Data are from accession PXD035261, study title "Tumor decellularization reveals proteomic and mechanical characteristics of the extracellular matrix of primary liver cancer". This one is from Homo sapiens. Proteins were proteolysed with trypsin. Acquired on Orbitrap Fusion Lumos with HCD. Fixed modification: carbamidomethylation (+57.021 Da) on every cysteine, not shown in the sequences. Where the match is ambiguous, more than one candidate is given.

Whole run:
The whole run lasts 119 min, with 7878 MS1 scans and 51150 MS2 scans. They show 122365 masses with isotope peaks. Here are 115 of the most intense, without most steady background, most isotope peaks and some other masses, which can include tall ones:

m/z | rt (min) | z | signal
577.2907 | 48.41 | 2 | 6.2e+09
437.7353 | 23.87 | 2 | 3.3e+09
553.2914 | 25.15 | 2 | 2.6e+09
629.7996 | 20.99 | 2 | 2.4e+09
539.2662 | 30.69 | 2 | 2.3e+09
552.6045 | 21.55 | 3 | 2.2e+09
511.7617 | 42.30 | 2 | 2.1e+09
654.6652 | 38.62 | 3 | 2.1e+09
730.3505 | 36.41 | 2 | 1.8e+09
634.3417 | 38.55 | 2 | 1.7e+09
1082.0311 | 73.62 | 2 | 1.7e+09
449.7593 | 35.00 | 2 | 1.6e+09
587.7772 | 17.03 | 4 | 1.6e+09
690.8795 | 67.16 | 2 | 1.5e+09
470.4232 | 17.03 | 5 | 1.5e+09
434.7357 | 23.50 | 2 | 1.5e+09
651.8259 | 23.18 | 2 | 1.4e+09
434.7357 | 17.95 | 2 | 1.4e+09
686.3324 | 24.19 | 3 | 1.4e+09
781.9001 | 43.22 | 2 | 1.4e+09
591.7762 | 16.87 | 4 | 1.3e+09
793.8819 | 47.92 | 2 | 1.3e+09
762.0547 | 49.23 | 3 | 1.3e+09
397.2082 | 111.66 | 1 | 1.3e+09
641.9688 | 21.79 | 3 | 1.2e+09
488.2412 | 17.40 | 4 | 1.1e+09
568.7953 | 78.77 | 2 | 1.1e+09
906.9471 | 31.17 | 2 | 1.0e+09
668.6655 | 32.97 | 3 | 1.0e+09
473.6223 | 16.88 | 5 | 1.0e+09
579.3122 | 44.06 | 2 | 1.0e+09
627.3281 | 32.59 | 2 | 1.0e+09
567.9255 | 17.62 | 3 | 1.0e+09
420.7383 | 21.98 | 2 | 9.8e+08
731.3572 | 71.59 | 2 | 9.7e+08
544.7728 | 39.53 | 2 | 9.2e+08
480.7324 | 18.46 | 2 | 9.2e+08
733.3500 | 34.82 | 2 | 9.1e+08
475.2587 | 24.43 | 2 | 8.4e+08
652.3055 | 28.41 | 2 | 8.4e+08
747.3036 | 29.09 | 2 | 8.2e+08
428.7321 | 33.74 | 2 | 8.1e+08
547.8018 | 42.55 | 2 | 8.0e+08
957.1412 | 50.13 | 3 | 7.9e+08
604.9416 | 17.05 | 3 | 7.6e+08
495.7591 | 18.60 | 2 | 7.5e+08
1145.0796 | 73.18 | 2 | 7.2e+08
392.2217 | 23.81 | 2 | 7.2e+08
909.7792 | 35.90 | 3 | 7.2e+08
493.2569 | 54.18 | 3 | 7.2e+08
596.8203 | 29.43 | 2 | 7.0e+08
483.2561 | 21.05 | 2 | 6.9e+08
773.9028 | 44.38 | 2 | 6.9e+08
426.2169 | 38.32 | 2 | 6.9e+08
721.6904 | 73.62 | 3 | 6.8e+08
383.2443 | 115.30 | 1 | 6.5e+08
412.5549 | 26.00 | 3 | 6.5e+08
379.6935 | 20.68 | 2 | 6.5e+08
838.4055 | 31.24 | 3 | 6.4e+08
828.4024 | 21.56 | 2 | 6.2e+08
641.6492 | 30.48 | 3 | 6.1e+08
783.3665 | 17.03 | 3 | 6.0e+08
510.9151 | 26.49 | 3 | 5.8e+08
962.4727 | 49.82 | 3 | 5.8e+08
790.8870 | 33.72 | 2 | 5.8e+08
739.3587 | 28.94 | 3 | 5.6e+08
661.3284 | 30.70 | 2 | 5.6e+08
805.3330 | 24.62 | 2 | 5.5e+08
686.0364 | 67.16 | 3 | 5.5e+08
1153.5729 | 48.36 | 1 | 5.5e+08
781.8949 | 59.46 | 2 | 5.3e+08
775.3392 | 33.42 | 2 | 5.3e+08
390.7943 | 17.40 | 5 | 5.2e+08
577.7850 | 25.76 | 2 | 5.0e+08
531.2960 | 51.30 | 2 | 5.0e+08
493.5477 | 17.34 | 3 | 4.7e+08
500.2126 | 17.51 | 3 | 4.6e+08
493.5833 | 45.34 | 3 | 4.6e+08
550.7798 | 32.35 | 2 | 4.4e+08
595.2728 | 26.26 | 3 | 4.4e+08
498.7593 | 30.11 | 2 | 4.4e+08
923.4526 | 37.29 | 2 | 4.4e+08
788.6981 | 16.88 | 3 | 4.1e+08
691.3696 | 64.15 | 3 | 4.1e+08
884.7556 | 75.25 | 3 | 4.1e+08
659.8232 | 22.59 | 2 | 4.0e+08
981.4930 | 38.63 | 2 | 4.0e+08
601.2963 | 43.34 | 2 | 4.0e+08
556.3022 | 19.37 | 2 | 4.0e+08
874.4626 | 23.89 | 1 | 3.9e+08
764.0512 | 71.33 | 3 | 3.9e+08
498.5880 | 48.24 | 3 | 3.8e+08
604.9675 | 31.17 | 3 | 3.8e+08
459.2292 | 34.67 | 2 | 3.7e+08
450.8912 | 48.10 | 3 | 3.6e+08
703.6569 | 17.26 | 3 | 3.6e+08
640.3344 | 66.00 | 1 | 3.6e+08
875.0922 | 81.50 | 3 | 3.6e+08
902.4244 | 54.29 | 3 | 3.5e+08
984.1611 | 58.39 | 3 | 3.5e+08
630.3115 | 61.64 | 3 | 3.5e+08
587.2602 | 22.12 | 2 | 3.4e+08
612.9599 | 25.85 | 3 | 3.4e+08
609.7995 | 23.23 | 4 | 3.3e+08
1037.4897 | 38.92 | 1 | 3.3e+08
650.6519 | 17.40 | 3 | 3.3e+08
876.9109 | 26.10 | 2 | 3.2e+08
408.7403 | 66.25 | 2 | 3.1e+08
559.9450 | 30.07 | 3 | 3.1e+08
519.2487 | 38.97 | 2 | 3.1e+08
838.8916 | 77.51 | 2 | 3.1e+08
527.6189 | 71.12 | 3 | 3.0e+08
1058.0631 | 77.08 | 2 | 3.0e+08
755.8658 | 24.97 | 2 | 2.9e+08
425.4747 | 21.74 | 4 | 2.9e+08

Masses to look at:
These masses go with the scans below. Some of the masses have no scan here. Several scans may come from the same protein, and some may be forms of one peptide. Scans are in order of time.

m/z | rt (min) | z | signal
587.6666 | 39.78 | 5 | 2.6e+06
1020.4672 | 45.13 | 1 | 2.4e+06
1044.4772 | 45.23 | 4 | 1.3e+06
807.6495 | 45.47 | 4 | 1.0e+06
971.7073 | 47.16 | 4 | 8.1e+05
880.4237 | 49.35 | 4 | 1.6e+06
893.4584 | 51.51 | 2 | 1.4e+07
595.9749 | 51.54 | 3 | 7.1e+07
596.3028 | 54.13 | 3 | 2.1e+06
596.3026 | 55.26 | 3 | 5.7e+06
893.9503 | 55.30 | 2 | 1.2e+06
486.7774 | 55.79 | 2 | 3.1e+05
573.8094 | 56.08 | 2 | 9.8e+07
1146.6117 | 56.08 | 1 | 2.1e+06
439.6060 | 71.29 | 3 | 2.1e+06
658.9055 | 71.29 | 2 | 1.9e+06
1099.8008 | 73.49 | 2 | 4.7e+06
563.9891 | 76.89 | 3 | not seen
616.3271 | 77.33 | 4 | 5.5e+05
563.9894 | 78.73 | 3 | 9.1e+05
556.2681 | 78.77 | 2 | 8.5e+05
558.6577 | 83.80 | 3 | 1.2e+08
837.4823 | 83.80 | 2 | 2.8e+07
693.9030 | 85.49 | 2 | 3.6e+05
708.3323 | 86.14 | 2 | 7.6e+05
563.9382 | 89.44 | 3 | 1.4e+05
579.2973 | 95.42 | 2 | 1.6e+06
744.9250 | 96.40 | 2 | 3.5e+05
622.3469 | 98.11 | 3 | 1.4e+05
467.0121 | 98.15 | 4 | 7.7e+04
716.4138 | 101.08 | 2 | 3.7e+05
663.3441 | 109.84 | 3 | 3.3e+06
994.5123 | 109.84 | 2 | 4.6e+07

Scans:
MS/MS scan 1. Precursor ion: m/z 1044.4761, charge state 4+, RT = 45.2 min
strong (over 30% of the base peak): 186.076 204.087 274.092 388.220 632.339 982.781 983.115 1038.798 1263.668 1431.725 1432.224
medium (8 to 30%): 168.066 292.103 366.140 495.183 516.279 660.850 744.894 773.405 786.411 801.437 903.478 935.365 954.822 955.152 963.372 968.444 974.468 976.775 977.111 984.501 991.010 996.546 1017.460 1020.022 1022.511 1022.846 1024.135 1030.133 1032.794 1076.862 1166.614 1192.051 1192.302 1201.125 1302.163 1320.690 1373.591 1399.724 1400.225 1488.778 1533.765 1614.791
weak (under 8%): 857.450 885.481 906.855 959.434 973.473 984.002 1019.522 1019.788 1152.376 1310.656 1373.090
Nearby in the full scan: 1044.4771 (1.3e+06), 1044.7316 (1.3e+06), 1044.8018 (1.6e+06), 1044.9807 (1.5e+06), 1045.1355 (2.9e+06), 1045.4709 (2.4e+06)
Peptide call: no reliable match

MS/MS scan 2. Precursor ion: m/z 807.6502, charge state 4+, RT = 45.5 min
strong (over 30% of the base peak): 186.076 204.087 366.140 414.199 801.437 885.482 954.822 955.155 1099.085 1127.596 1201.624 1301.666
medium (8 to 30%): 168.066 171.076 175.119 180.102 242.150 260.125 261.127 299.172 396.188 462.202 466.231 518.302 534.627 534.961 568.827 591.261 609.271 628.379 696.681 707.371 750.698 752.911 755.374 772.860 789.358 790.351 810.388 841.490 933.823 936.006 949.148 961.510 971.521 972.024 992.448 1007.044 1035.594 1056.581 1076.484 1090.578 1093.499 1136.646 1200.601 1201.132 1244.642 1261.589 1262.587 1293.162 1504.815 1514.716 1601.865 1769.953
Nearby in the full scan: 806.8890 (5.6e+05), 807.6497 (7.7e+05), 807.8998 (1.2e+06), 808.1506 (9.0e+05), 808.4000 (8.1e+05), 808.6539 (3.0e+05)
Peptide call: IM[Oxidation]NSFGPSAATPAPPGVDTPPPSRPEKK with O-linked sugar of composition HexNAc1Hex1 (+365.132 Da); the site is not settled
Est. probability: 90%
Source protein: Collagen alpha-3(VI) chain (COL6A3, P12111)
Peak labels: 168.066 -> HexNAc-2H2O, 186.076 -> HexNAc-H2O, 204.087 -> HexNAc, 242.150 -> y(4)-H2O 2+, 261.127 -> b(2), 366.140 -> HexHexNAc, 462.202 -> b(4), 466.231 -> PPGVD internal, 518.302 -> y(9) 2+, 534.627 -> y(15) 3+, 534.961 -> y(15) 3+ isotope, 568.827 -> y(10) 2+, 591.261 -> b(5)-H2O, 609.271 -> b(5), 752.911 -> y(14) 2+, 801.437 -> y(15) 2+, 841.490 -> y(7), 885.482 -> y(17) 2+, 936.006 -> y(18) 2+, 954.822 -> Y0 3+, 955.155 -> Y0 3+ isotope, 971.521 -> y(19) 2+, 972.024 -> y(19) 2+ isotope, 992.448 -> b(10), 1007.044 -> y(20) 2+, 1035.594 -> y(9), 1090.578 -> y(22)-NH3 2+, 1093.499 -> b(11), 1099.085 -> y(22) 2+, 1127.596 -> y(23) 2+, 1136.646 -> y(10), 1201.132 -> y(24) 2+, 1201.624 -> y(24) 2+ isotope, 1244.642 -> y(25) 2+, 1261.589 -> b(13), 1262.587 -> b(13) isotope, 1293.162 -> y(26)-NH3 2+, 1301.666 -> y(26) 2+, 1504.815 -> y(14), 1601.865 -> y(15), 1769.953 -> y(17)

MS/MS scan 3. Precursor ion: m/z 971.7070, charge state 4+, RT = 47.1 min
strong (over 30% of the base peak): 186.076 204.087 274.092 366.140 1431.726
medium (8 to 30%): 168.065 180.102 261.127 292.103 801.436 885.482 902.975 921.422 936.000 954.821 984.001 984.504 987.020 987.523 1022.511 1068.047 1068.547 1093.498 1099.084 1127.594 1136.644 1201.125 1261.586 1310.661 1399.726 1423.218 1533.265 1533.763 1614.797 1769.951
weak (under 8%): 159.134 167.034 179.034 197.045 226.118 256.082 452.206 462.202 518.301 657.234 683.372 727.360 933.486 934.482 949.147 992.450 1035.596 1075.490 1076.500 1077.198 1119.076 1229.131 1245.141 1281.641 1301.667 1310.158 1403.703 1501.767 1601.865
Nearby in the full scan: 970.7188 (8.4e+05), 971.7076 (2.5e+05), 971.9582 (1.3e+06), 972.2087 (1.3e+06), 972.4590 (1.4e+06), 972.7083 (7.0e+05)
Peptide call: no peptide assigned

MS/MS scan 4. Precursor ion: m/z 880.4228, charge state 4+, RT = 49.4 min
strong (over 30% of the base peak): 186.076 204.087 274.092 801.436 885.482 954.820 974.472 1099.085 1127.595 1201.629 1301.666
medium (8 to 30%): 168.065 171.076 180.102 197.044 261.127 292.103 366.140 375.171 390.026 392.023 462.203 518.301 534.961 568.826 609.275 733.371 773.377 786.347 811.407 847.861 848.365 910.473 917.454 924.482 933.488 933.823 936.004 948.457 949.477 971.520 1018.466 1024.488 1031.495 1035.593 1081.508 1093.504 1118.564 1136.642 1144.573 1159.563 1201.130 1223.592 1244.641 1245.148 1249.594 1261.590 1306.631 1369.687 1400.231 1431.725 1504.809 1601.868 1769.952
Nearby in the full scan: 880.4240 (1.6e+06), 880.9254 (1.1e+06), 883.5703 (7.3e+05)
Peptide call: IM[Oxidation]NSFGPSAATPAPPGVDTPPPSRPEKK and O-linked sugar of composition HexNAc1Hex1NeuAc1 (+656.228 Da), position not fixed by the fragments
Est. probability: 90%
Source protein: Collagen alpha-3(VI) chain (COL6A3, P12111)
Peak labels: 168.065 -> HexNAc-2H2O, 186.076 -> HexNAc-H2O, 204.087 -> HexNAc, 261.127 -> b(2), 274.092 -> NeuAc-H2O, 292.103 -> NeuAc, 366.140 -> HexHexNAc, 375.171 -> b(3), 462.203 -> b(4), 518.301 -> y(9) 2+, 568.826 -> y(10) 2+, 609.275 -> b(5), 801.436 -> y(15) 2+, 885.482 -> y(17) 2+, 936.004 -> y(18) 2+, 954.820 -> Y0 3+, 971.520 -> y(19) 2+, 1035.593 -> y(9), 1093.504 -> b(11), 1099.085 -> y(22) 2+, 1127.595 -> y(23) 2+, 1136.642 -> y(10), 1201.130 -> y(24) 2+, 1201.629 -> y(24) 2+ isotope, 1244.641 -> y(25) 2+, 1245.148 -> y(25) 2+ isotope, 1261.590 -> b(13), 1301.666 -> y(26) 2+, 1431.725 -> Y0 2+, 1504.809 -> y(14), 1601.868 -> y(15), 1769.952 -> y(17)

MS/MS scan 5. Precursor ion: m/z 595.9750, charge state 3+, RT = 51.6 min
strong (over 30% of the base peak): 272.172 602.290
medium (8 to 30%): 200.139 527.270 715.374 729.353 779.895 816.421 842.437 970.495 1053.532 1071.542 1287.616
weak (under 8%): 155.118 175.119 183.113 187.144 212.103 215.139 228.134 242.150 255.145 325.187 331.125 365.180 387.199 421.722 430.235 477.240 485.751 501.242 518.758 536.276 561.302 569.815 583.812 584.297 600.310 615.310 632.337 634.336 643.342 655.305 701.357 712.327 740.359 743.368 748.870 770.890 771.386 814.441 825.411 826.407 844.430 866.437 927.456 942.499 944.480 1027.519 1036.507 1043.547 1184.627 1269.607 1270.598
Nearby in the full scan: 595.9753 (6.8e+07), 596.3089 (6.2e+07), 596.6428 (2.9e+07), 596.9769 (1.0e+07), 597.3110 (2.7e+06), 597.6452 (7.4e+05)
Peptide call: NIDRTELQTITNDPR
Est. probability: 99%
Source protein: Collagen alpha-3(VI) chain (COL6A3, P12111)
Peak labels: 175.119 -> y(1), 187.144 -> TI-CO internal, 200.139 -> a(2), 215.139 -> TI internal, 228.134 -> b(2), 242.150 -> LQ internal, 255.145 -> y(2)-NH3, 272.172 -> y(2), 331.125 -> TND internal, 365.180 -> b(6) 2+, 387.199 -> y(3), 421.722 -> b(7) 2+, 477.240 -> b(8)-NH3 2+, 485.751 -> b(8) 2+, 501.242 -> y(4), 527.270 -> b(9)-H2O 2+, 536.276 -> b(9) 2+, 583.812 -> b(10)-H2O 2+, 600.310 -> b(5), 602.290 -> y(5), 634.336 -> b(11)-H2O 2+, 643.342 -> b(11) 2+, 701.357 -> a(6), 712.327 -> b(6)-NH3, 715.374 -> y(6), 729.353 -> b(6), 748.870 -> b(13)-H2O 2+, 770.890 -> y(13)-H2O 2+, 771.386 -> y(13)-NH3 2+, 779.895 -> y(13) 2+, 814.441 -> a(7), 816.421 -> y(7), 825.411 -> b(7)-NH3, 842.437 -> b(7), 927.456 -> y(8)-NH3, 942.499 -> a(8), 944.480 -> y(8), 970.495 -> b(8), 1043.547 -> a(9), 1053.532 -> b(9)-H2O, 1071.542 -> b(9), 1184.627 -> b(10)

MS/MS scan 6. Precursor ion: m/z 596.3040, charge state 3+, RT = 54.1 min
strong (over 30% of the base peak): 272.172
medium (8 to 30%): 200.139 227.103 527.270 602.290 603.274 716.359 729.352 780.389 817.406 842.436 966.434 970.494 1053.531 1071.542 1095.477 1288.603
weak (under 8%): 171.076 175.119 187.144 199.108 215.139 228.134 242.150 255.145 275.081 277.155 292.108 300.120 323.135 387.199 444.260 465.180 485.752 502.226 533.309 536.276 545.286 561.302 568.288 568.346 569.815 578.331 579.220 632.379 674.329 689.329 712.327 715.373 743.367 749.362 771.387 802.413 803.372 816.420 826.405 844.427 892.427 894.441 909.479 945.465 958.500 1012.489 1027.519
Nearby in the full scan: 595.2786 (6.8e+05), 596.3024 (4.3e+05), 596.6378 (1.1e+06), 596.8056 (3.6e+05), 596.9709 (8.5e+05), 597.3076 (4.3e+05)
Relative to scan 5, the neutral mass is about 0.99 Da heavier. Recurring here: scan 5's b(7), b(8), b(8) 2+, b(9), b(9) 2+, y(1), y(2) and y(3). Moved by the same mass: scan 5's y(4) to 502.226, y(5) to 603.274, y(6) to 716.359, y(7) to 817.406, y(8) to 945.465.
Peptide call: NIDRTELQTITN[Deamidated]DPR
Est. probability: 99%
Source protein: Collagen alpha-3(VI) chain (COL6A3, P12111)
Peak labels: 175.119 -> y(1), 187.144 -> TI-CO internal, 200.139 -> a(2), 215.139 -> TI internal, 228.134 -> b(2), 242.150 -> LQ internal, 255.145 -> y(2)-NH3, 272.172 -> y(2), 387.199 -> y(3), 485.752 -> b(8) 2+, 502.226 -> y(4), 527.270 -> b(9)-H2O 2+, 536.276 -> b(9) 2+, 603.274 -> y(5), 712.327 -> b(6)-NH3, 716.359 -> y(6), 729.352 -> b(6), 749.362 -> b(13)-H2O 2+, 771.387 -> y(13)-H2O 2+, 780.389 -> y(13) 2+, 817.406 -> y(7), 842.436 -> b(7), 945.465 -> y(8), 970.494 -> b(8), 1053.531 -> b(9)-H2O, 1071.542 -> b(9)

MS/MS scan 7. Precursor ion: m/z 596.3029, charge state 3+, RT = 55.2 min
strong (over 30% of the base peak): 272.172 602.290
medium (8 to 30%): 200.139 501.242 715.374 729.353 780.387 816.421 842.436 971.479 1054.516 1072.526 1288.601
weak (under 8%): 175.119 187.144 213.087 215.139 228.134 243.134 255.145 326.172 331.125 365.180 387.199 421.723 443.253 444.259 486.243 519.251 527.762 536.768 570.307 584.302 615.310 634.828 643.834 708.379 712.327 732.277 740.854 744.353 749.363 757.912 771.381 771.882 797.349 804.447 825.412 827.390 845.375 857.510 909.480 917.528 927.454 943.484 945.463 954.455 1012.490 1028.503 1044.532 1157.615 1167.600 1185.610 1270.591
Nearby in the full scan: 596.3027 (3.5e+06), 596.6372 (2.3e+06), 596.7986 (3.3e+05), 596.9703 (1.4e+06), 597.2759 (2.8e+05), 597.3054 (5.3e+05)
The same precursor as scan 6. A modification may sit on another residue here, which would move the fragments between the two sites. Shared peaks include that scan's b(2), b(6), b(7), y(1), y(2), y(3), y(8) and y(13) 2+.
Peptide call: NIDRTELQ[Deamidated]TITNDPR
Est. probability: 99%
Source protein: Collagen alpha-3(VI) chain (COL6A3, P12111)
Peak labels: 175.119 -> y(1), 187.144 -> TI-CO internal, 200.139 -> a(2), 213.087 -> DP internal, 215.139 -> TI internal, 228.134 -> b(2), 243.134 -> EL internal, 255.145 -> y(2)-NH3, 272.172 -> y(2), 331.125 -> TND internal, 365.180 -> b(6) 2+, 387.199 -> y(3), 421.723 -> b(7) 2+, 486.243 -> b(8) 2+, 501.242 -> y(4), 527.762 -> b(9)-H2O 2+, 536.768 -> b(9) 2+, 584.302 -> b(10)-H2O 2+, 602.290 -> y(5), 634.828 -> b(11)-H2O 2+, 643.834 -> b(11) 2+, 712.327 -> b(6)-NH3, 715.374 -> y(6), 729.353 -> b(6), 749.363 -> b(13)-H2O 2+, 771.381 -> y(13)-H2O 2+, 771.882 -> y(13)-H2O 2+ isotope, 780.387 -> y(13) 2+, 816.421 -> y(7), 825.412 -> b(7)-NH3, 842.436 -> b(7), 927.454 -> y(8)-H2O, 943.484 -> a(8), 945.463 -> y(8), 954.455 -> b(8)-NH3, 971.479 -> b(8), 1044.532 -> a(9), 1054.516 -> b(9)-H2O, 1072.526 -> b(9), 1157.615 -> a(10), 1167.600 -> b(10)-H2O, 1185.610 -> b(10)

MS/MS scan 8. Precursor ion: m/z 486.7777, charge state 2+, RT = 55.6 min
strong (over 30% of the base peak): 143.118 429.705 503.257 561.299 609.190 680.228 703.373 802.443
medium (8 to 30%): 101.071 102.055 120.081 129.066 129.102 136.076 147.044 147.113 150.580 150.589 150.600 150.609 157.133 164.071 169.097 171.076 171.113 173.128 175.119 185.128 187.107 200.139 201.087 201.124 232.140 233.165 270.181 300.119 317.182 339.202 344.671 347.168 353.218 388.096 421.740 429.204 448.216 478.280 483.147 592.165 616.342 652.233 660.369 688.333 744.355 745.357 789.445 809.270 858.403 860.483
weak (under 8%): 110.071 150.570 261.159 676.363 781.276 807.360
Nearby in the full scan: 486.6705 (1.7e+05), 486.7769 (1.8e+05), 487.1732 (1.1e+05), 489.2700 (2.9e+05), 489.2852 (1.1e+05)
Peptide call: GIVSLGVGDR
Est. probability: 99%
Source protein: Collagen alpha-3(VI) chain (COL6A3, P12111)
Peak labels: 143.118 -> a(2), 171.113 -> b(2), 175.119 -> y(1), 270.181 -> b(3), 339.202 -> b(4)-H2O, 347.168 -> y(3), 429.204 -> y(4)-NH3, 503.257 -> y(5), 616.342 -> y(6), 703.373 -> y(7), 802.443 -> y(8)

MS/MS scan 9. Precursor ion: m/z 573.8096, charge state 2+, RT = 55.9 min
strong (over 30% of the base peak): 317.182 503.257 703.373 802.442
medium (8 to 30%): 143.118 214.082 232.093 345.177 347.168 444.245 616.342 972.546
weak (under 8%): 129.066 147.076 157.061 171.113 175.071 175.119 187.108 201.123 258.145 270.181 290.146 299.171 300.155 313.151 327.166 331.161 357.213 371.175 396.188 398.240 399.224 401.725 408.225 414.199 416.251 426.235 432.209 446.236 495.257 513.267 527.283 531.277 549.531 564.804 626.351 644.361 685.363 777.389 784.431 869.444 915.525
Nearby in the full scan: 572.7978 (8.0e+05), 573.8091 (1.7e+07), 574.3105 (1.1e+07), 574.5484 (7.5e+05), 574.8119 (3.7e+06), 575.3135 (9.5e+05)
Against scan 8, this peptide measures about 174.06 Da heavier. The peaks in common include that scan's y(1), y(3), y(5), y(6), y(7) and y(8). Moved by the same mass: scan 8's b(2) to 345.177 (b(4) here), b(3) to 444.245 (b(5) here).
Peptide call: SSGIVSLGVGDR
Est. probability: 99%
Source protein: Collagen alpha-3(VI) chain (COL6A3, P12111)
Peak labels: 143.118 -> GI-CO internal, 147.076 -> a(2), 157.061 -> b(2)-H2O, 171.113 -> GI internal, 175.071 -> b(2), 175.119 -> y(1), 187.108 -> VS internal, 201.123 -> SL internal, 214.082 -> b(3)-H2O, 232.093 -> b(3), 258.145 -> SGI internal, 270.181 -> GIV internal, 290.146 -> y(2), 317.182 -> a(4), 327.166 -> b(4)-H2O, 345.177 -> b(4), 347.168 -> y(3), 357.213 -> SGIV internal, 401.725 -> y(8) 2+, 416.251 -> a(5), 426.235 -> b(5)-H2O, 444.245 -> b(5), 446.236 -> y(4), 503.257 -> y(5), 513.267 -> b(6)-H2O, 531.277 -> b(6), 564.804 -> precursor-H2O 2+, 616.342 -> y(6), 626.351 -> b(7)-H2O, 644.361 -> b(7), 685.363 -> y(7)-H2O, 703.373 -> y(7), 784.431 -> y(8)-H2O, 802.442 -> y(8), 915.525 -> y(9), 972.546 -> y(10)

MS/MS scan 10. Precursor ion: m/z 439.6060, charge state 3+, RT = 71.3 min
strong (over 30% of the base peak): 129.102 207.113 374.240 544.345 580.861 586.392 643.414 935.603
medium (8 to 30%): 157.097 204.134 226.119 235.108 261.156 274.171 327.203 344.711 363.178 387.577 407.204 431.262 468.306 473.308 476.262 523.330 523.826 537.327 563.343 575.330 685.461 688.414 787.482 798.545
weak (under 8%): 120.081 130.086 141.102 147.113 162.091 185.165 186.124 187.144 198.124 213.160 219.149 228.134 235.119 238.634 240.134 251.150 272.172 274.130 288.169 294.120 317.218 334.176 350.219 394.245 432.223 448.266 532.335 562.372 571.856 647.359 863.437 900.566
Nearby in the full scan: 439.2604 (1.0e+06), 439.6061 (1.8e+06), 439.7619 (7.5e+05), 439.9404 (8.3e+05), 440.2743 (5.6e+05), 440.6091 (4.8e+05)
Peptide call: GVPQHLVLVLGGK
Est. probability: 99%
Source protein: Collagen alpha-3(VI) chain (COL6A3, P12111)
Peak labels: 129.102 -> a(2), 130.086 -> y(1)-NH3, 147.113 -> y(1), 157.097 -> b(2), 185.165 -> LV-CO internal, 186.124 -> y(2)-H2O, 198.124 -> PQ-CO internal, 204.134 -> y(2), 213.160 -> LV internal, 226.119 -> PQ internal, 228.134 -> LGG internal, 251.150 -> HL internal, 261.156 -> y(3), 327.203 -> VLGG internal, 350.219 -> HLV internal, 363.178 -> PQH internal, 374.240 -> y(4), 387.577 -> y(11) 3+, 468.306 -> y(9) 2+, 473.308 -> y(5), 476.262 -> PQHL internal, 523.826 -> y(10)-NH3 2+, 532.335 -> y(10) 2+, 575.330 -> PQHLV internal, 580.861 -> y(11) 2+, 586.392 -> y(6), 685.461 -> y(7), 688.414 -> PQHLVL internal, 798.545 -> y(8), 935.603 -> y(9)

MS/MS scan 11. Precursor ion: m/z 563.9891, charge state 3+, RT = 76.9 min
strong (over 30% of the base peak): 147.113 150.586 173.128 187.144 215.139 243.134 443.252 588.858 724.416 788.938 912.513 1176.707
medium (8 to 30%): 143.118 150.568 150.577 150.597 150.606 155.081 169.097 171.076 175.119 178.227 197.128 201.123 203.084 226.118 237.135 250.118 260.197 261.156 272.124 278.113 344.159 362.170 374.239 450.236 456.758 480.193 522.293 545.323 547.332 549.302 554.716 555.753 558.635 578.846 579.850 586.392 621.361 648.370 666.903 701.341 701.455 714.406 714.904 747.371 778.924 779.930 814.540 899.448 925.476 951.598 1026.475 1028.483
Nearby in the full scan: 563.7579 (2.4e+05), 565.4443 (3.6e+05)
Peptide call: unknown

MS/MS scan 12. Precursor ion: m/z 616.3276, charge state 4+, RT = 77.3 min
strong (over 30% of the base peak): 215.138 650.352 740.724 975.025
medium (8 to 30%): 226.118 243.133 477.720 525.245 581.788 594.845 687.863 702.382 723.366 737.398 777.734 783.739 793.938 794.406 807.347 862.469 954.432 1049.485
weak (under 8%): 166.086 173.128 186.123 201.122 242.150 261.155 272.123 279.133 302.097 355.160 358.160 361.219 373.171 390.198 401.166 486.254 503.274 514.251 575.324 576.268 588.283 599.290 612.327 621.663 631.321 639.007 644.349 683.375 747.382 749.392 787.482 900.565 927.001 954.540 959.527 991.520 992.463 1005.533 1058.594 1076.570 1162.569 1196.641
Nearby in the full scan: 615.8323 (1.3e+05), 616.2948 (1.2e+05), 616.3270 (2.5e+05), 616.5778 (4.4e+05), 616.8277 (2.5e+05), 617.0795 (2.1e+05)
Peptide call: IEDGVPQHLVLVLGGKSQ[Deamidated]DDVSR
Est. probability: 90%
Source protein: Collagen alpha-3(VI) chain (COL6A3, P12111)
Peak labels: 186.123 -> GK internal, 215.138 -> a(2), 226.118 -> PQ internal, 243.133 -> b(2), 272.123 -> DGV internal, 302.097 -> EDG internal, 358.160 -> b(3), 361.219 -> y(3), 401.166 -> EDGV internal, 486.254 -> b(9)-H2O 2+, 514.251 -> b(5), 525.245 -> y(10) 2+, 581.788 -> y(11) 2+, 631.321 -> y(12) 2+, 650.352 -> y(18) 3+, 683.375 -> y(19) 3+, 687.863 -> y(13) 2+, 702.382 -> y(20) 3+, 737.398 -> y(14) 2+, 740.724 -> y(21) 3+, 783.739 -> y(22) 3+, 793.938 -> y(15) 2+, 807.347 -> y(7), 862.469 -> y(16) 2+, 975.025 -> y(18) 2+, 992.463 -> y(9), 1049.485 -> y(10), 1162.569 -> y(11)

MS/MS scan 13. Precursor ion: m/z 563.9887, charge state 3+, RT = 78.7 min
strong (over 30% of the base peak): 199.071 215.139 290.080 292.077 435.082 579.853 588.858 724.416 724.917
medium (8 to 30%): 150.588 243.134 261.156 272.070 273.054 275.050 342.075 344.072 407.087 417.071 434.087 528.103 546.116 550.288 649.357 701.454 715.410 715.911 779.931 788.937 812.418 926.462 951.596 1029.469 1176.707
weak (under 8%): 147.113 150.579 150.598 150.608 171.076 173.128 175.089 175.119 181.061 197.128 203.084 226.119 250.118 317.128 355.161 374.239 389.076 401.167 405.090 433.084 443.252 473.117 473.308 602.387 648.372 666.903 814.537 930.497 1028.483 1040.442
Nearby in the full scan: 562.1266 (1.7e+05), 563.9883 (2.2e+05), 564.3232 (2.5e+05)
Peptide call: not identified

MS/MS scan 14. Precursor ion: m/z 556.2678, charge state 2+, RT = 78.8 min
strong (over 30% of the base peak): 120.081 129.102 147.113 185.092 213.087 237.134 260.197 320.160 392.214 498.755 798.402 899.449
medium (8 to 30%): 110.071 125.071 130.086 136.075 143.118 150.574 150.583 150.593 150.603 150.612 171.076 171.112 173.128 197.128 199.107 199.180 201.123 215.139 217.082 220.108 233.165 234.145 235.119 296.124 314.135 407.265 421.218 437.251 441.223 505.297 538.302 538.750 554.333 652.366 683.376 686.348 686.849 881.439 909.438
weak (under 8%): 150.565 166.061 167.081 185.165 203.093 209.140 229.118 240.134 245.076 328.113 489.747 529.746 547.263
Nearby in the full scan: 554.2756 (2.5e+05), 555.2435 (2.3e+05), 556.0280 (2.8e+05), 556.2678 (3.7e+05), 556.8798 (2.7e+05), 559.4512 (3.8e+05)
Peptide call: DPTDEFFLK
Est. probability: 99%
Source protein: Collagen alpha-3(VI) chain (COL6A3, P12111)
Peak labels: 120.081 -> imm. F, 129.102 -> y(1)-H2O, 130.086 -> y(1)-NH3, 147.113 -> y(1), 171.112 -> PT-CO internal, 185.092 -> a(2), 199.107 -> PT internal, 213.087 -> b(2), 217.082 -> TD internal, 245.076 -> DE internal, 260.197 -> y(2), 296.124 -> b(3)-H2O, 314.135 -> b(3), 407.265 -> y(3), 441.223 -> y(7)-H2O 2+, 489.747 -> y(8)-H2O 2+, 498.755 -> y(8) 2+, 547.263 -> precursor-H2O 2+, 554.333 -> y(4), 683.376 -> y(5), 798.402 -> y(6), 881.439 -> y(7)-H2O, 899.449 -> y(7)

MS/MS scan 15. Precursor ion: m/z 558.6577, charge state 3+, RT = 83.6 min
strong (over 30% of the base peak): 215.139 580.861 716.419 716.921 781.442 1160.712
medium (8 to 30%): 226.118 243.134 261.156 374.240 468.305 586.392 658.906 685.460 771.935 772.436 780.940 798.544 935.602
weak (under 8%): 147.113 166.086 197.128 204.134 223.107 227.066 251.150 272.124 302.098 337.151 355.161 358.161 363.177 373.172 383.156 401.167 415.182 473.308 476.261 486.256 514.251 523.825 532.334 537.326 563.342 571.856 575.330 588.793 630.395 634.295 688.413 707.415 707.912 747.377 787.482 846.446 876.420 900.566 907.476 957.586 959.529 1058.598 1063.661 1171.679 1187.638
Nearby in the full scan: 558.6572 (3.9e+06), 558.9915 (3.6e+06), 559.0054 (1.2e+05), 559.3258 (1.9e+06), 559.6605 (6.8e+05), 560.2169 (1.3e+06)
Against scan 10, the neutral mass is about 357.16 Da heavier. Recurring here: that scan's y(5), y(6), y(7), y(8), y(9), y(9) 2+, y(10) 2+ and y(11) 2+. Moved by the same mass: that scan's b(2) to 514.251 (b(5) here).
Peptide call: IEDGVPQHLVLVLGGK
Est. probability: 99%
Source protein: Collagen alpha-3(VI) chain (COL6A3, P12111)
Peak labels: 147.113 -> y(1), 197.128 -> VP internal, 204.134 -> y(2), 215.139 -> a(2), 226.118 -> PQ internal, 243.134 -> b(2), 251.150 -> HL internal, 261.156 -> y(3), 272.124 -> DGV internal, 302.098 -> EDG internal, 358.161 -> b(3), 363.177 -> PQH internal, 374.240 -> y(4), 401.167 -> EDGV internal, 415.182 -> b(4), 468.305 -> y(9) 2+, 473.308 -> y(5), 476.261 -> PQHL internal, 486.256 -> b(9)-H2O 2+, 514.251 -> b(5), 523.825 -> y(10)-NH3 2+, 532.334 -> y(10) 2+, 575.330 -> PQHLV internal, 580.861 -> y(11) 2+, 586.392 -> y(6), 630.395 -> y(12) 2+, 658.906 -> y(13) 2+, 685.460 -> y(7), 688.413 -> PQHLVL internal, 707.415 -> b(13) 2+, 707.912 -> y(14)-NH3 2+, 716.419 -> y(14) 2+, 716.921 -> y(14) 2+ isotope, 771.935 -> y(15)-H2O 2+, 772.436 -> y(15)-H2O 2+ isotope, 780.940 -> y(15) 2+, 781.442 -> y(15) 2+ isotope, 798.544 -> y(8), 876.420 -> b(8), 935.602 -> y(9), 1063.661 -> y(10), 1160.712 -> y(11)

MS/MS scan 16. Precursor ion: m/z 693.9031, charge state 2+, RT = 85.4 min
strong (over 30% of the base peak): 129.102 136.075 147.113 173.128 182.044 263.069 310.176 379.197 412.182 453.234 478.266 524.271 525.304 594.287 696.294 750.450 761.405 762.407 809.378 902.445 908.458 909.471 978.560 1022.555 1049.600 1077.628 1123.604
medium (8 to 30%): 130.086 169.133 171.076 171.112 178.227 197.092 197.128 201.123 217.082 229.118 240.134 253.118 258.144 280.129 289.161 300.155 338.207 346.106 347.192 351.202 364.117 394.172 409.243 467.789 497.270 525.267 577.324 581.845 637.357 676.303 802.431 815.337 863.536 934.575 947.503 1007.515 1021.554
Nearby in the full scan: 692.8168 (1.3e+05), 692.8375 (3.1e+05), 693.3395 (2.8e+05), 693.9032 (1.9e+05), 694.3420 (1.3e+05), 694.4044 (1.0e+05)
Peptide call: [Gln->pyro-Glu]-QIIDAINKVVYK
Est. probability: 99%
Source protein: Collagen alpha-3(VI) chain (COL6A3, P12111)
Peak labels: 129.102 -> y(1)-H2O, 130.086 -> y(1)-NH3, 136.075 -> imm. Y, 147.113 -> y(1), 197.128 -> a(2), 300.155 -> IDA internal, 310.176 -> y(2), 338.207 -> b(3), 409.243 -> y(3), 453.234 -> b(4), 467.789 -> y(8) 2+, 524.271 -> b(5), 525.304 -> y(9) 2+, 581.845 -> y(10) 2+, 637.357 -> b(6), 750.450 -> y(6), 863.536 -> y(7), 934.575 -> y(8), 978.560 -> b(9), 1049.600 -> y(9), 1077.628 -> b(10)

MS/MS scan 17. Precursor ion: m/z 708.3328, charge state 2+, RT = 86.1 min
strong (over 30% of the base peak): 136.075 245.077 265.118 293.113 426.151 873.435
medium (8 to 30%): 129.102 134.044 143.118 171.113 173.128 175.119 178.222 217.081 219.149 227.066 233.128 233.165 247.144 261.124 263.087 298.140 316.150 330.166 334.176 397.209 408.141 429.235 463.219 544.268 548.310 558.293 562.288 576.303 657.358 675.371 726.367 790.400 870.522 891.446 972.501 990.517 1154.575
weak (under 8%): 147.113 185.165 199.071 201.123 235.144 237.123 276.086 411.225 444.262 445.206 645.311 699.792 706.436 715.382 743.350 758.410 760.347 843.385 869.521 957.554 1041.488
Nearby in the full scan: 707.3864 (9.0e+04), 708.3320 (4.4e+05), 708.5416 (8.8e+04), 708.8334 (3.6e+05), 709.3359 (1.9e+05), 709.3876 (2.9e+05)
Peptide call: FVSEIVDTVYED
Est. probability: 99%
Source protein: Collagen alpha-3(VI) chain (COL6A3, P12111)
Peak labels: 134.044 -> y(1), 136.075 -> imm. Y, 173.128 -> TV-CO internal, 199.071 -> SE-H2O internal, 201.123 -> TV internal, 217.081 -> SE internal, 219.149 -> a(2), 245.077 -> y(2)-H2O, 247.144 -> b(2), 263.087 -> y(2), 265.118 -> YE-CO internal, 293.113 -> YE internal, 298.140 -> VSE-H2O internal, 316.150 -> VSE internal, 330.166 -> SEI internal, 334.176 -> b(3), 408.141 -> y(3)-H2O, 426.151 -> y(3), 429.235 -> VSEI internal, 445.206 -> b(4)-H2O, 463.219 -> b(4), 548.310 -> a(5), 558.293 -> b(5)-H2O, 576.303 -> b(5), 657.358 -> b(6)-H2O, 675.371 -> b(6), 790.400 -> b(7), 873.435 -> b(8)-H2O, 891.446 -> b(8), 972.501 -> b(9)-H2O, 990.517 -> b(9)

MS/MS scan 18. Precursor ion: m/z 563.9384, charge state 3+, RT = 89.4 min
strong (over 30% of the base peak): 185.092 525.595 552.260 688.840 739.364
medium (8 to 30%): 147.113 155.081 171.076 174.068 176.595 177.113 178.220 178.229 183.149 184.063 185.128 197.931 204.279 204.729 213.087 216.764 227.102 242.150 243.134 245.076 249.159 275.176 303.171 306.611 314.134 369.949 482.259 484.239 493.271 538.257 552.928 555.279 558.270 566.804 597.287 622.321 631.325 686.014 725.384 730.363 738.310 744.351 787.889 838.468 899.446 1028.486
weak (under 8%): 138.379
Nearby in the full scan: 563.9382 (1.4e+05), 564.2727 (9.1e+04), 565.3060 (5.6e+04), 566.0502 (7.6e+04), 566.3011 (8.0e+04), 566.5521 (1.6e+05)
Relative to scan 14, this peptide measures about 578.27 Da heavier. Recurring here: scan 14's b(2), b(3) and y(1). Moved by the same mass, divided by the ion's charge: that scan's y(2) to 838.468 (y(7) here), y(8) 2+ to 787.889 (y(13) 2+ here).
Peptide call: DPTDEFFLKDFSTK
Est. probability: 99%
Source protein: Collagen alpha-3(VI) chain (COL6A3, P12111)
Peak labels: 147.113 -> y(1), 185.092 -> a(2), 213.087 -> b(2), 245.076 -> DE internal, 314.134 -> b(3), 482.259 -> y(4), 493.271 -> y(8) 2+, 525.595 -> y(13) 3+, 538.257 -> b(9)-H2O 2+, 566.804 -> y(9) 2+, 597.287 -> y(5), 622.321 -> y(10)-H2O 2+, 631.325 -> y(10) 2+, 688.840 -> y(11) 2+, 725.384 -> y(6), 730.363 -> y(12)-H2O 2+, 739.364 -> y(12) 2+, 787.889 -> y(13) 2+, 838.468 -> y(7)

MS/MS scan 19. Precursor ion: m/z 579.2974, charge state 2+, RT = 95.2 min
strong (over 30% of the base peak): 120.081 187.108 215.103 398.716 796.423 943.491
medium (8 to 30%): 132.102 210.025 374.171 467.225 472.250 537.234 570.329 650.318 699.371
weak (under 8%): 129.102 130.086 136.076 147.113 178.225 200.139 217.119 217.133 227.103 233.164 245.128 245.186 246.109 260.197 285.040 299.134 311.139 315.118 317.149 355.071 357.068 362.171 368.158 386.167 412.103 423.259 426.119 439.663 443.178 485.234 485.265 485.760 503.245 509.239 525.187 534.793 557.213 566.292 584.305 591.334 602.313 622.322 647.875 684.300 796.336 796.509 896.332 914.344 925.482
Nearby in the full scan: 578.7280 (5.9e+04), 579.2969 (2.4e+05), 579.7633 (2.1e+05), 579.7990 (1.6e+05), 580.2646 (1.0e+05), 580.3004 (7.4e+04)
Peptide call: DVFPEFYLK
Est. probability: 99%
Source protein: Collagen alpha-3(VI) chain (COL6A3, P12111)
Peak labels: 120.081 -> imm. F, 129.102 -> y(1)-H2O, 130.086 -> y(1)-NH3, 136.076 -> imm. Y, 147.113 -> y(1), 187.108 -> a(2), 215.103 -> b(2), 217.133 -> FP-CO internal, 227.103 -> PE internal, 245.128 -> FP internal, 260.197 -> y(2), 311.139 -> FY internal, 362.171 -> b(3), 374.171 -> FPE internal, 398.716 -> y(6) 2+, 423.259 -> y(3), 472.250 -> y(7) 2+, 537.234 -> PEFY internal, 570.329 -> y(4), 650.318 -> PEFYL internal, 699.371 -> y(5), 796.423 -> y(6), 925.482 -> y(7)-H2O, 943.491 -> y(7)

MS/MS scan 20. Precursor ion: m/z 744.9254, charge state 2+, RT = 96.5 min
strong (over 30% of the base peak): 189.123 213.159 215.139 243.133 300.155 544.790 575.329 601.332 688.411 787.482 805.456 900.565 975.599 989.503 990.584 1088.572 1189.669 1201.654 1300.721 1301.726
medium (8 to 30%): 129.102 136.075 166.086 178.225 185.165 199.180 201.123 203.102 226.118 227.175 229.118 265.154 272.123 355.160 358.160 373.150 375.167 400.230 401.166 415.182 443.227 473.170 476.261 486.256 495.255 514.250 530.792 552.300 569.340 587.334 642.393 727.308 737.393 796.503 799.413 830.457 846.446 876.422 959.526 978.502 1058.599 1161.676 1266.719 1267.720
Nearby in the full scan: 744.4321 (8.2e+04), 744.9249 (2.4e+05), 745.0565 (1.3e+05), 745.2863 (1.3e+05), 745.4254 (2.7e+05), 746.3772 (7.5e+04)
Against scan 15, the neutral mass is about 185.12 Da lighter. The peaks in common include scan 15's b(2), b(3), b(4), b(5) and b(8). Shifted by that mass: that scan's y(4) to 189.123 (y(2) here), y(11) to 975.599 (y(9) here).
Peptide call: IEDGVPQHLVLVLG
Est. probability: 99%
Source protein: Collagen alpha-3(VI) chain (COL6A3, P12111)
Peak labels: 189.123 -> y(2), 215.139 -> a(2), 243.133 -> b(2), 272.123 -> DGV internal, 358.160 -> b(3), 401.166 -> EDGV internal, 415.182 -> b(4), 476.261 -> PQHL internal, 486.256 -> a(5), 495.255 -> b(9) 2+, 514.250 -> b(5), 544.790 -> b(10) 2+, 575.329 -> PQHLV internal, 601.332 -> b(11) 2+, 688.411 -> PQHLVL internal, 876.422 -> b(8), 975.599 -> y(9), 989.503 -> b(9), 1088.572 -> b(10), 1201.654 -> b(11), 1300.721 -> b(12), 1301.726 -> b(12) isotope

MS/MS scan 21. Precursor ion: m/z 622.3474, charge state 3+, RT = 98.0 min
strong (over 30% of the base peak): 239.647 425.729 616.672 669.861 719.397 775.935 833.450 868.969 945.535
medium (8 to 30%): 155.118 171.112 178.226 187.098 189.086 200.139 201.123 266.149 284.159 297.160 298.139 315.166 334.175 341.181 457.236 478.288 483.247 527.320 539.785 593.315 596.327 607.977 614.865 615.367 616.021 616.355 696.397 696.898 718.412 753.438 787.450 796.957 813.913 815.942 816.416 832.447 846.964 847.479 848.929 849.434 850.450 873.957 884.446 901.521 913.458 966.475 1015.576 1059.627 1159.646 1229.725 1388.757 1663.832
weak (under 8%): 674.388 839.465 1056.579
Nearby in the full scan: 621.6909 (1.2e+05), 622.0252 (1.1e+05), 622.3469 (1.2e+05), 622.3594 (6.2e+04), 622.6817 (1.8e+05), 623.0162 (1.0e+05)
Peptide call: KADIVFLLDGSIN[Deamidated]FRR
Est. probability: 99%
Source protein: Collagen alpha-3(VI) chain (COL6A3, P12111)
Peak labels: 200.139 -> b(2), 201.123 -> SI internal, 239.647 -> y(3) 2+, 297.160 -> y(4) 2+, 298.139 -> b(3)-NH3, 315.166 -> b(3), 425.729 -> y(7) 2+, 478.288 -> y(3), 483.247 -> y(8) 2+, 527.320 -> b(5), 539.785 -> y(9) 2+, 593.315 -> y(4), 596.327 -> y(10) 2+, 616.672 -> precursor-NH3 3+, 669.861 -> y(11) 2+, 674.388 -> b(6), 719.397 -> y(12) 2+, 775.935 -> y(13) 2+, 832.447 -> y(7)-H2O, 833.450 -> y(14) 2+, 850.450 -> y(7), 868.969 -> y(15) 2+, 1015.576 -> b(9), 1159.646 -> b(11)

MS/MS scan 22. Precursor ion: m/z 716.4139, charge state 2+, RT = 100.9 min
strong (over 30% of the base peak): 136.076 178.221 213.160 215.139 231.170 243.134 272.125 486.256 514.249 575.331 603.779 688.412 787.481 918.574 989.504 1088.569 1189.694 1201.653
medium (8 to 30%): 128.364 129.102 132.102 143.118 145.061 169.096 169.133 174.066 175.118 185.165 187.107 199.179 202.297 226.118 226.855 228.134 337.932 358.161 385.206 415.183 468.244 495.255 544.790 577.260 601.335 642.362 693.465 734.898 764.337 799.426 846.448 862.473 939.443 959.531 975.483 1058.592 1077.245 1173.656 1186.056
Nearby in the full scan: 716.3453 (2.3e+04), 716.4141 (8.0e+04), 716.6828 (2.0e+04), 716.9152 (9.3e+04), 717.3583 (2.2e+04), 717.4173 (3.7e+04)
Compared with scan 20, this peptide measures about 57.02 Da lighter. Recurring here: scan 20's b(4), b(5), b(9), b(9) 2+, b(10), b(10) 2+, b(11) and b(11) 2+. Moved by the same mass: that scan's y(2) to 132.102 (y(1) here), y(9) to 918.574 (y(8) here).
Peptide call: IEDGVPQHLVLVL
Est. probability: 99%
Source protein: Collagen alpha-3(VI) chain (COL6A3, P12111)
Peak labels: 132.102 -> y(1), 213.160 -> y(2)-H2O, 215.139 -> a(2), 226.118 -> PQ internal, 231.170 -> y(2), 243.134 -> b(2), 272.125 -> DGV internal, 358.161 -> b(3), 415.183 -> b(4), 486.256 -> a(5), 495.255 -> b(9) 2+, 514.249 -> b(5), 544.790 -> b(10) 2+, 575.331 -> PQHLV internal, 601.335 -> b(11) 2+, 688.412 -> PQHLVL internal, 693.465 -> y(6), 918.574 -> y(8), 989.504 -> b(9), 1088.569 -> b(10), 1173.656 -> a(11), 1189.694 -> y(11), 1201.653 -> b(11)

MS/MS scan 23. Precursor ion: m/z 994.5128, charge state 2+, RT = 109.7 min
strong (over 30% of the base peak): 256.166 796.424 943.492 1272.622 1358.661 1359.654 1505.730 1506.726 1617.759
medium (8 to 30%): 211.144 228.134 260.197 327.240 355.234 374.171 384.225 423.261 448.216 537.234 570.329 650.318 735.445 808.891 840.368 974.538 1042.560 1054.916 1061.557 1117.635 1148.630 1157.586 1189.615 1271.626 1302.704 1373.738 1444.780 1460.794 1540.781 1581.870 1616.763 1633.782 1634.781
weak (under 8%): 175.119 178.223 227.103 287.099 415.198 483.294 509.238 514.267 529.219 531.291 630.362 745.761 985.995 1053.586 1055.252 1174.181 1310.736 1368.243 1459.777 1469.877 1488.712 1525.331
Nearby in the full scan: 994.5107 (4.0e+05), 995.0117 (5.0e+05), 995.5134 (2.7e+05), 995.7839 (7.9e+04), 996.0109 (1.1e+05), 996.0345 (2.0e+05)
Compared with scan 19, this peptide measures about 830.43 Da heavier. Shared peaks include that scan's y(2), y(3), y(4), y(6) and y(7).
Peptide call: VGVVQFSNDVFPEFYLK
Est. probability: 99%
Source protein: Collagen alpha-3(VI) chain (COL6A3, P12111)
Peak labels: 227.103 -> PE internal, 228.134 -> VQ internal, 256.166 -> b(3), 260.197 -> y(2), 327.240 -> a(4), 355.234 -> b(4), 374.171 -> FPE internal, 384.225 -> GVVQ internal, 423.261 -> y(3), 483.294 -> b(5), 537.234 -> PEFY internal, 570.329 -> y(4), 630.362 -> b(6), 650.318 -> PEFYL internal, 796.424 -> y(6), 808.891 -> y(13)-NH3 2+, 943.492 -> y(7), 985.995 -> precursor-NH3 2+, 1042.560 -> y(8), 1157.586 -> y(9), 1271.626 -> y(10), 1272.622 -> b(12)-NH3, 1358.661 -> y(11), 1488.712 -> y(12)-NH3, 1505.730 -> y(12), 1616.763 -> y(13)-NH3, 1617.759 -> y(13)-NH3 isotope, 1633.782 -> y(13), 1634.781 -> y(13) isotope

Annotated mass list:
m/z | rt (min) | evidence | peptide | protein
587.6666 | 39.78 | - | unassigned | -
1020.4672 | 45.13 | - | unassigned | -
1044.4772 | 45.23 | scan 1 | unassigned | -
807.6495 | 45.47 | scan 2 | IM[Oxidation]NSFGPSAATPAPPGVDTPPPSRPEKK + O-linked sugar of composition HexNAc1Hex1 (+365.132 Da) (site open) | COL6A3
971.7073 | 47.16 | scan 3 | unassigned | -
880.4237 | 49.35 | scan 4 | IM[Oxidation]NSFGPSAATPAPPGVDTPPPSRPEKK plus O-linked sugar of composition HexNAc1Hex1NeuAc1 (+656.228 Da), site not determined | COL6A3
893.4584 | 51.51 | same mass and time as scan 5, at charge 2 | NIDRTELQTITNDPR | COL6A3
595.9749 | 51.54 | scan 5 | NIDRTELQTITNDPR | COL6A3
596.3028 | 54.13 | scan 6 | NIDRTELQTITN[Deamidated]DPR | COL6A3
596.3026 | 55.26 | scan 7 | NIDRTELQ[Deamidated]TITNDPR | COL6A3
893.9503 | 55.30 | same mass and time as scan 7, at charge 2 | NIDRTELQ[Deamidated]TITNDPR | COL6A3
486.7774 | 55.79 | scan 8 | GIVSLGVGDR | COL6A3
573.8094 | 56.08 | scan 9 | SSGIVSLGVGDR | COL6A3
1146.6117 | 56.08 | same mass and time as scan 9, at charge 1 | SSGIVSLGVGDR | COL6A3
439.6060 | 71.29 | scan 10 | GVPQHLVLVLGGK | COL6A3
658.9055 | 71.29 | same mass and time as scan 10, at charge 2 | GVPQHLVLVLGGK | COL6A3
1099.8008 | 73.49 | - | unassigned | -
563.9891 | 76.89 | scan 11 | unassigned | -
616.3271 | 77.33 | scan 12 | IEDGVPQHLVLVLGGKSQ[Deamidated]DDVSR | COL6A3
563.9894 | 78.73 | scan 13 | unassigned | -
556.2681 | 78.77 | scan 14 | DPTDEFFLK | COL6A3
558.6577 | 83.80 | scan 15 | IEDGVPQHLVLVLGGK | COL6A3
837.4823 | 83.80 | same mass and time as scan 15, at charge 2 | IEDGVPQHLVLVLGGK | COL6A3
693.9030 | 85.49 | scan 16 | [Gln->pyro-Glu]-QIIDAINKVVYK | COL6A3
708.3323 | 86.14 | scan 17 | FVSEIVDTVYED | COL6A3
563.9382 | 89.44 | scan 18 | DPTDEFFLKDFSTK | COL6A3
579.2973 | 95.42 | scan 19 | DVFPEFYLK | COL6A3
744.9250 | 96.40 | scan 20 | IEDGVPQHLVLVLG | COL6A3
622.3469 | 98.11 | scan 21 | KADIVFLLDGSIN[Deamidated]FRR | COL6A3
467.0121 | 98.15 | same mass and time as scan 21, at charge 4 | KADIVFLLDGSIN[Deamidated]FRR | COL6A3
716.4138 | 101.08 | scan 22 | IEDGVPQHLVLVL | COL6A3
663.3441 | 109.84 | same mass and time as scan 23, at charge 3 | VGVVQFSNDVFPEFYLK | COL6A3
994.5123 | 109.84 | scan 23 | VGVVQFSNDVFPEFYLK | COL6A3

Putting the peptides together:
- Scans 2, 4, 5, 6, 7, 8, 9, 10, 12, 14, 15, 16, 17, 18, 19, 20, 21, 22 and 23: 16 peptides of Collagen alpha-3(VI) chain (COL6A3, P12111). These scans cover residues 1475-1491, 1536-1558, 1565-1591, 1609-1652, 1661-1672, 1686-1699 and 1701-1712 of its 3177 residues.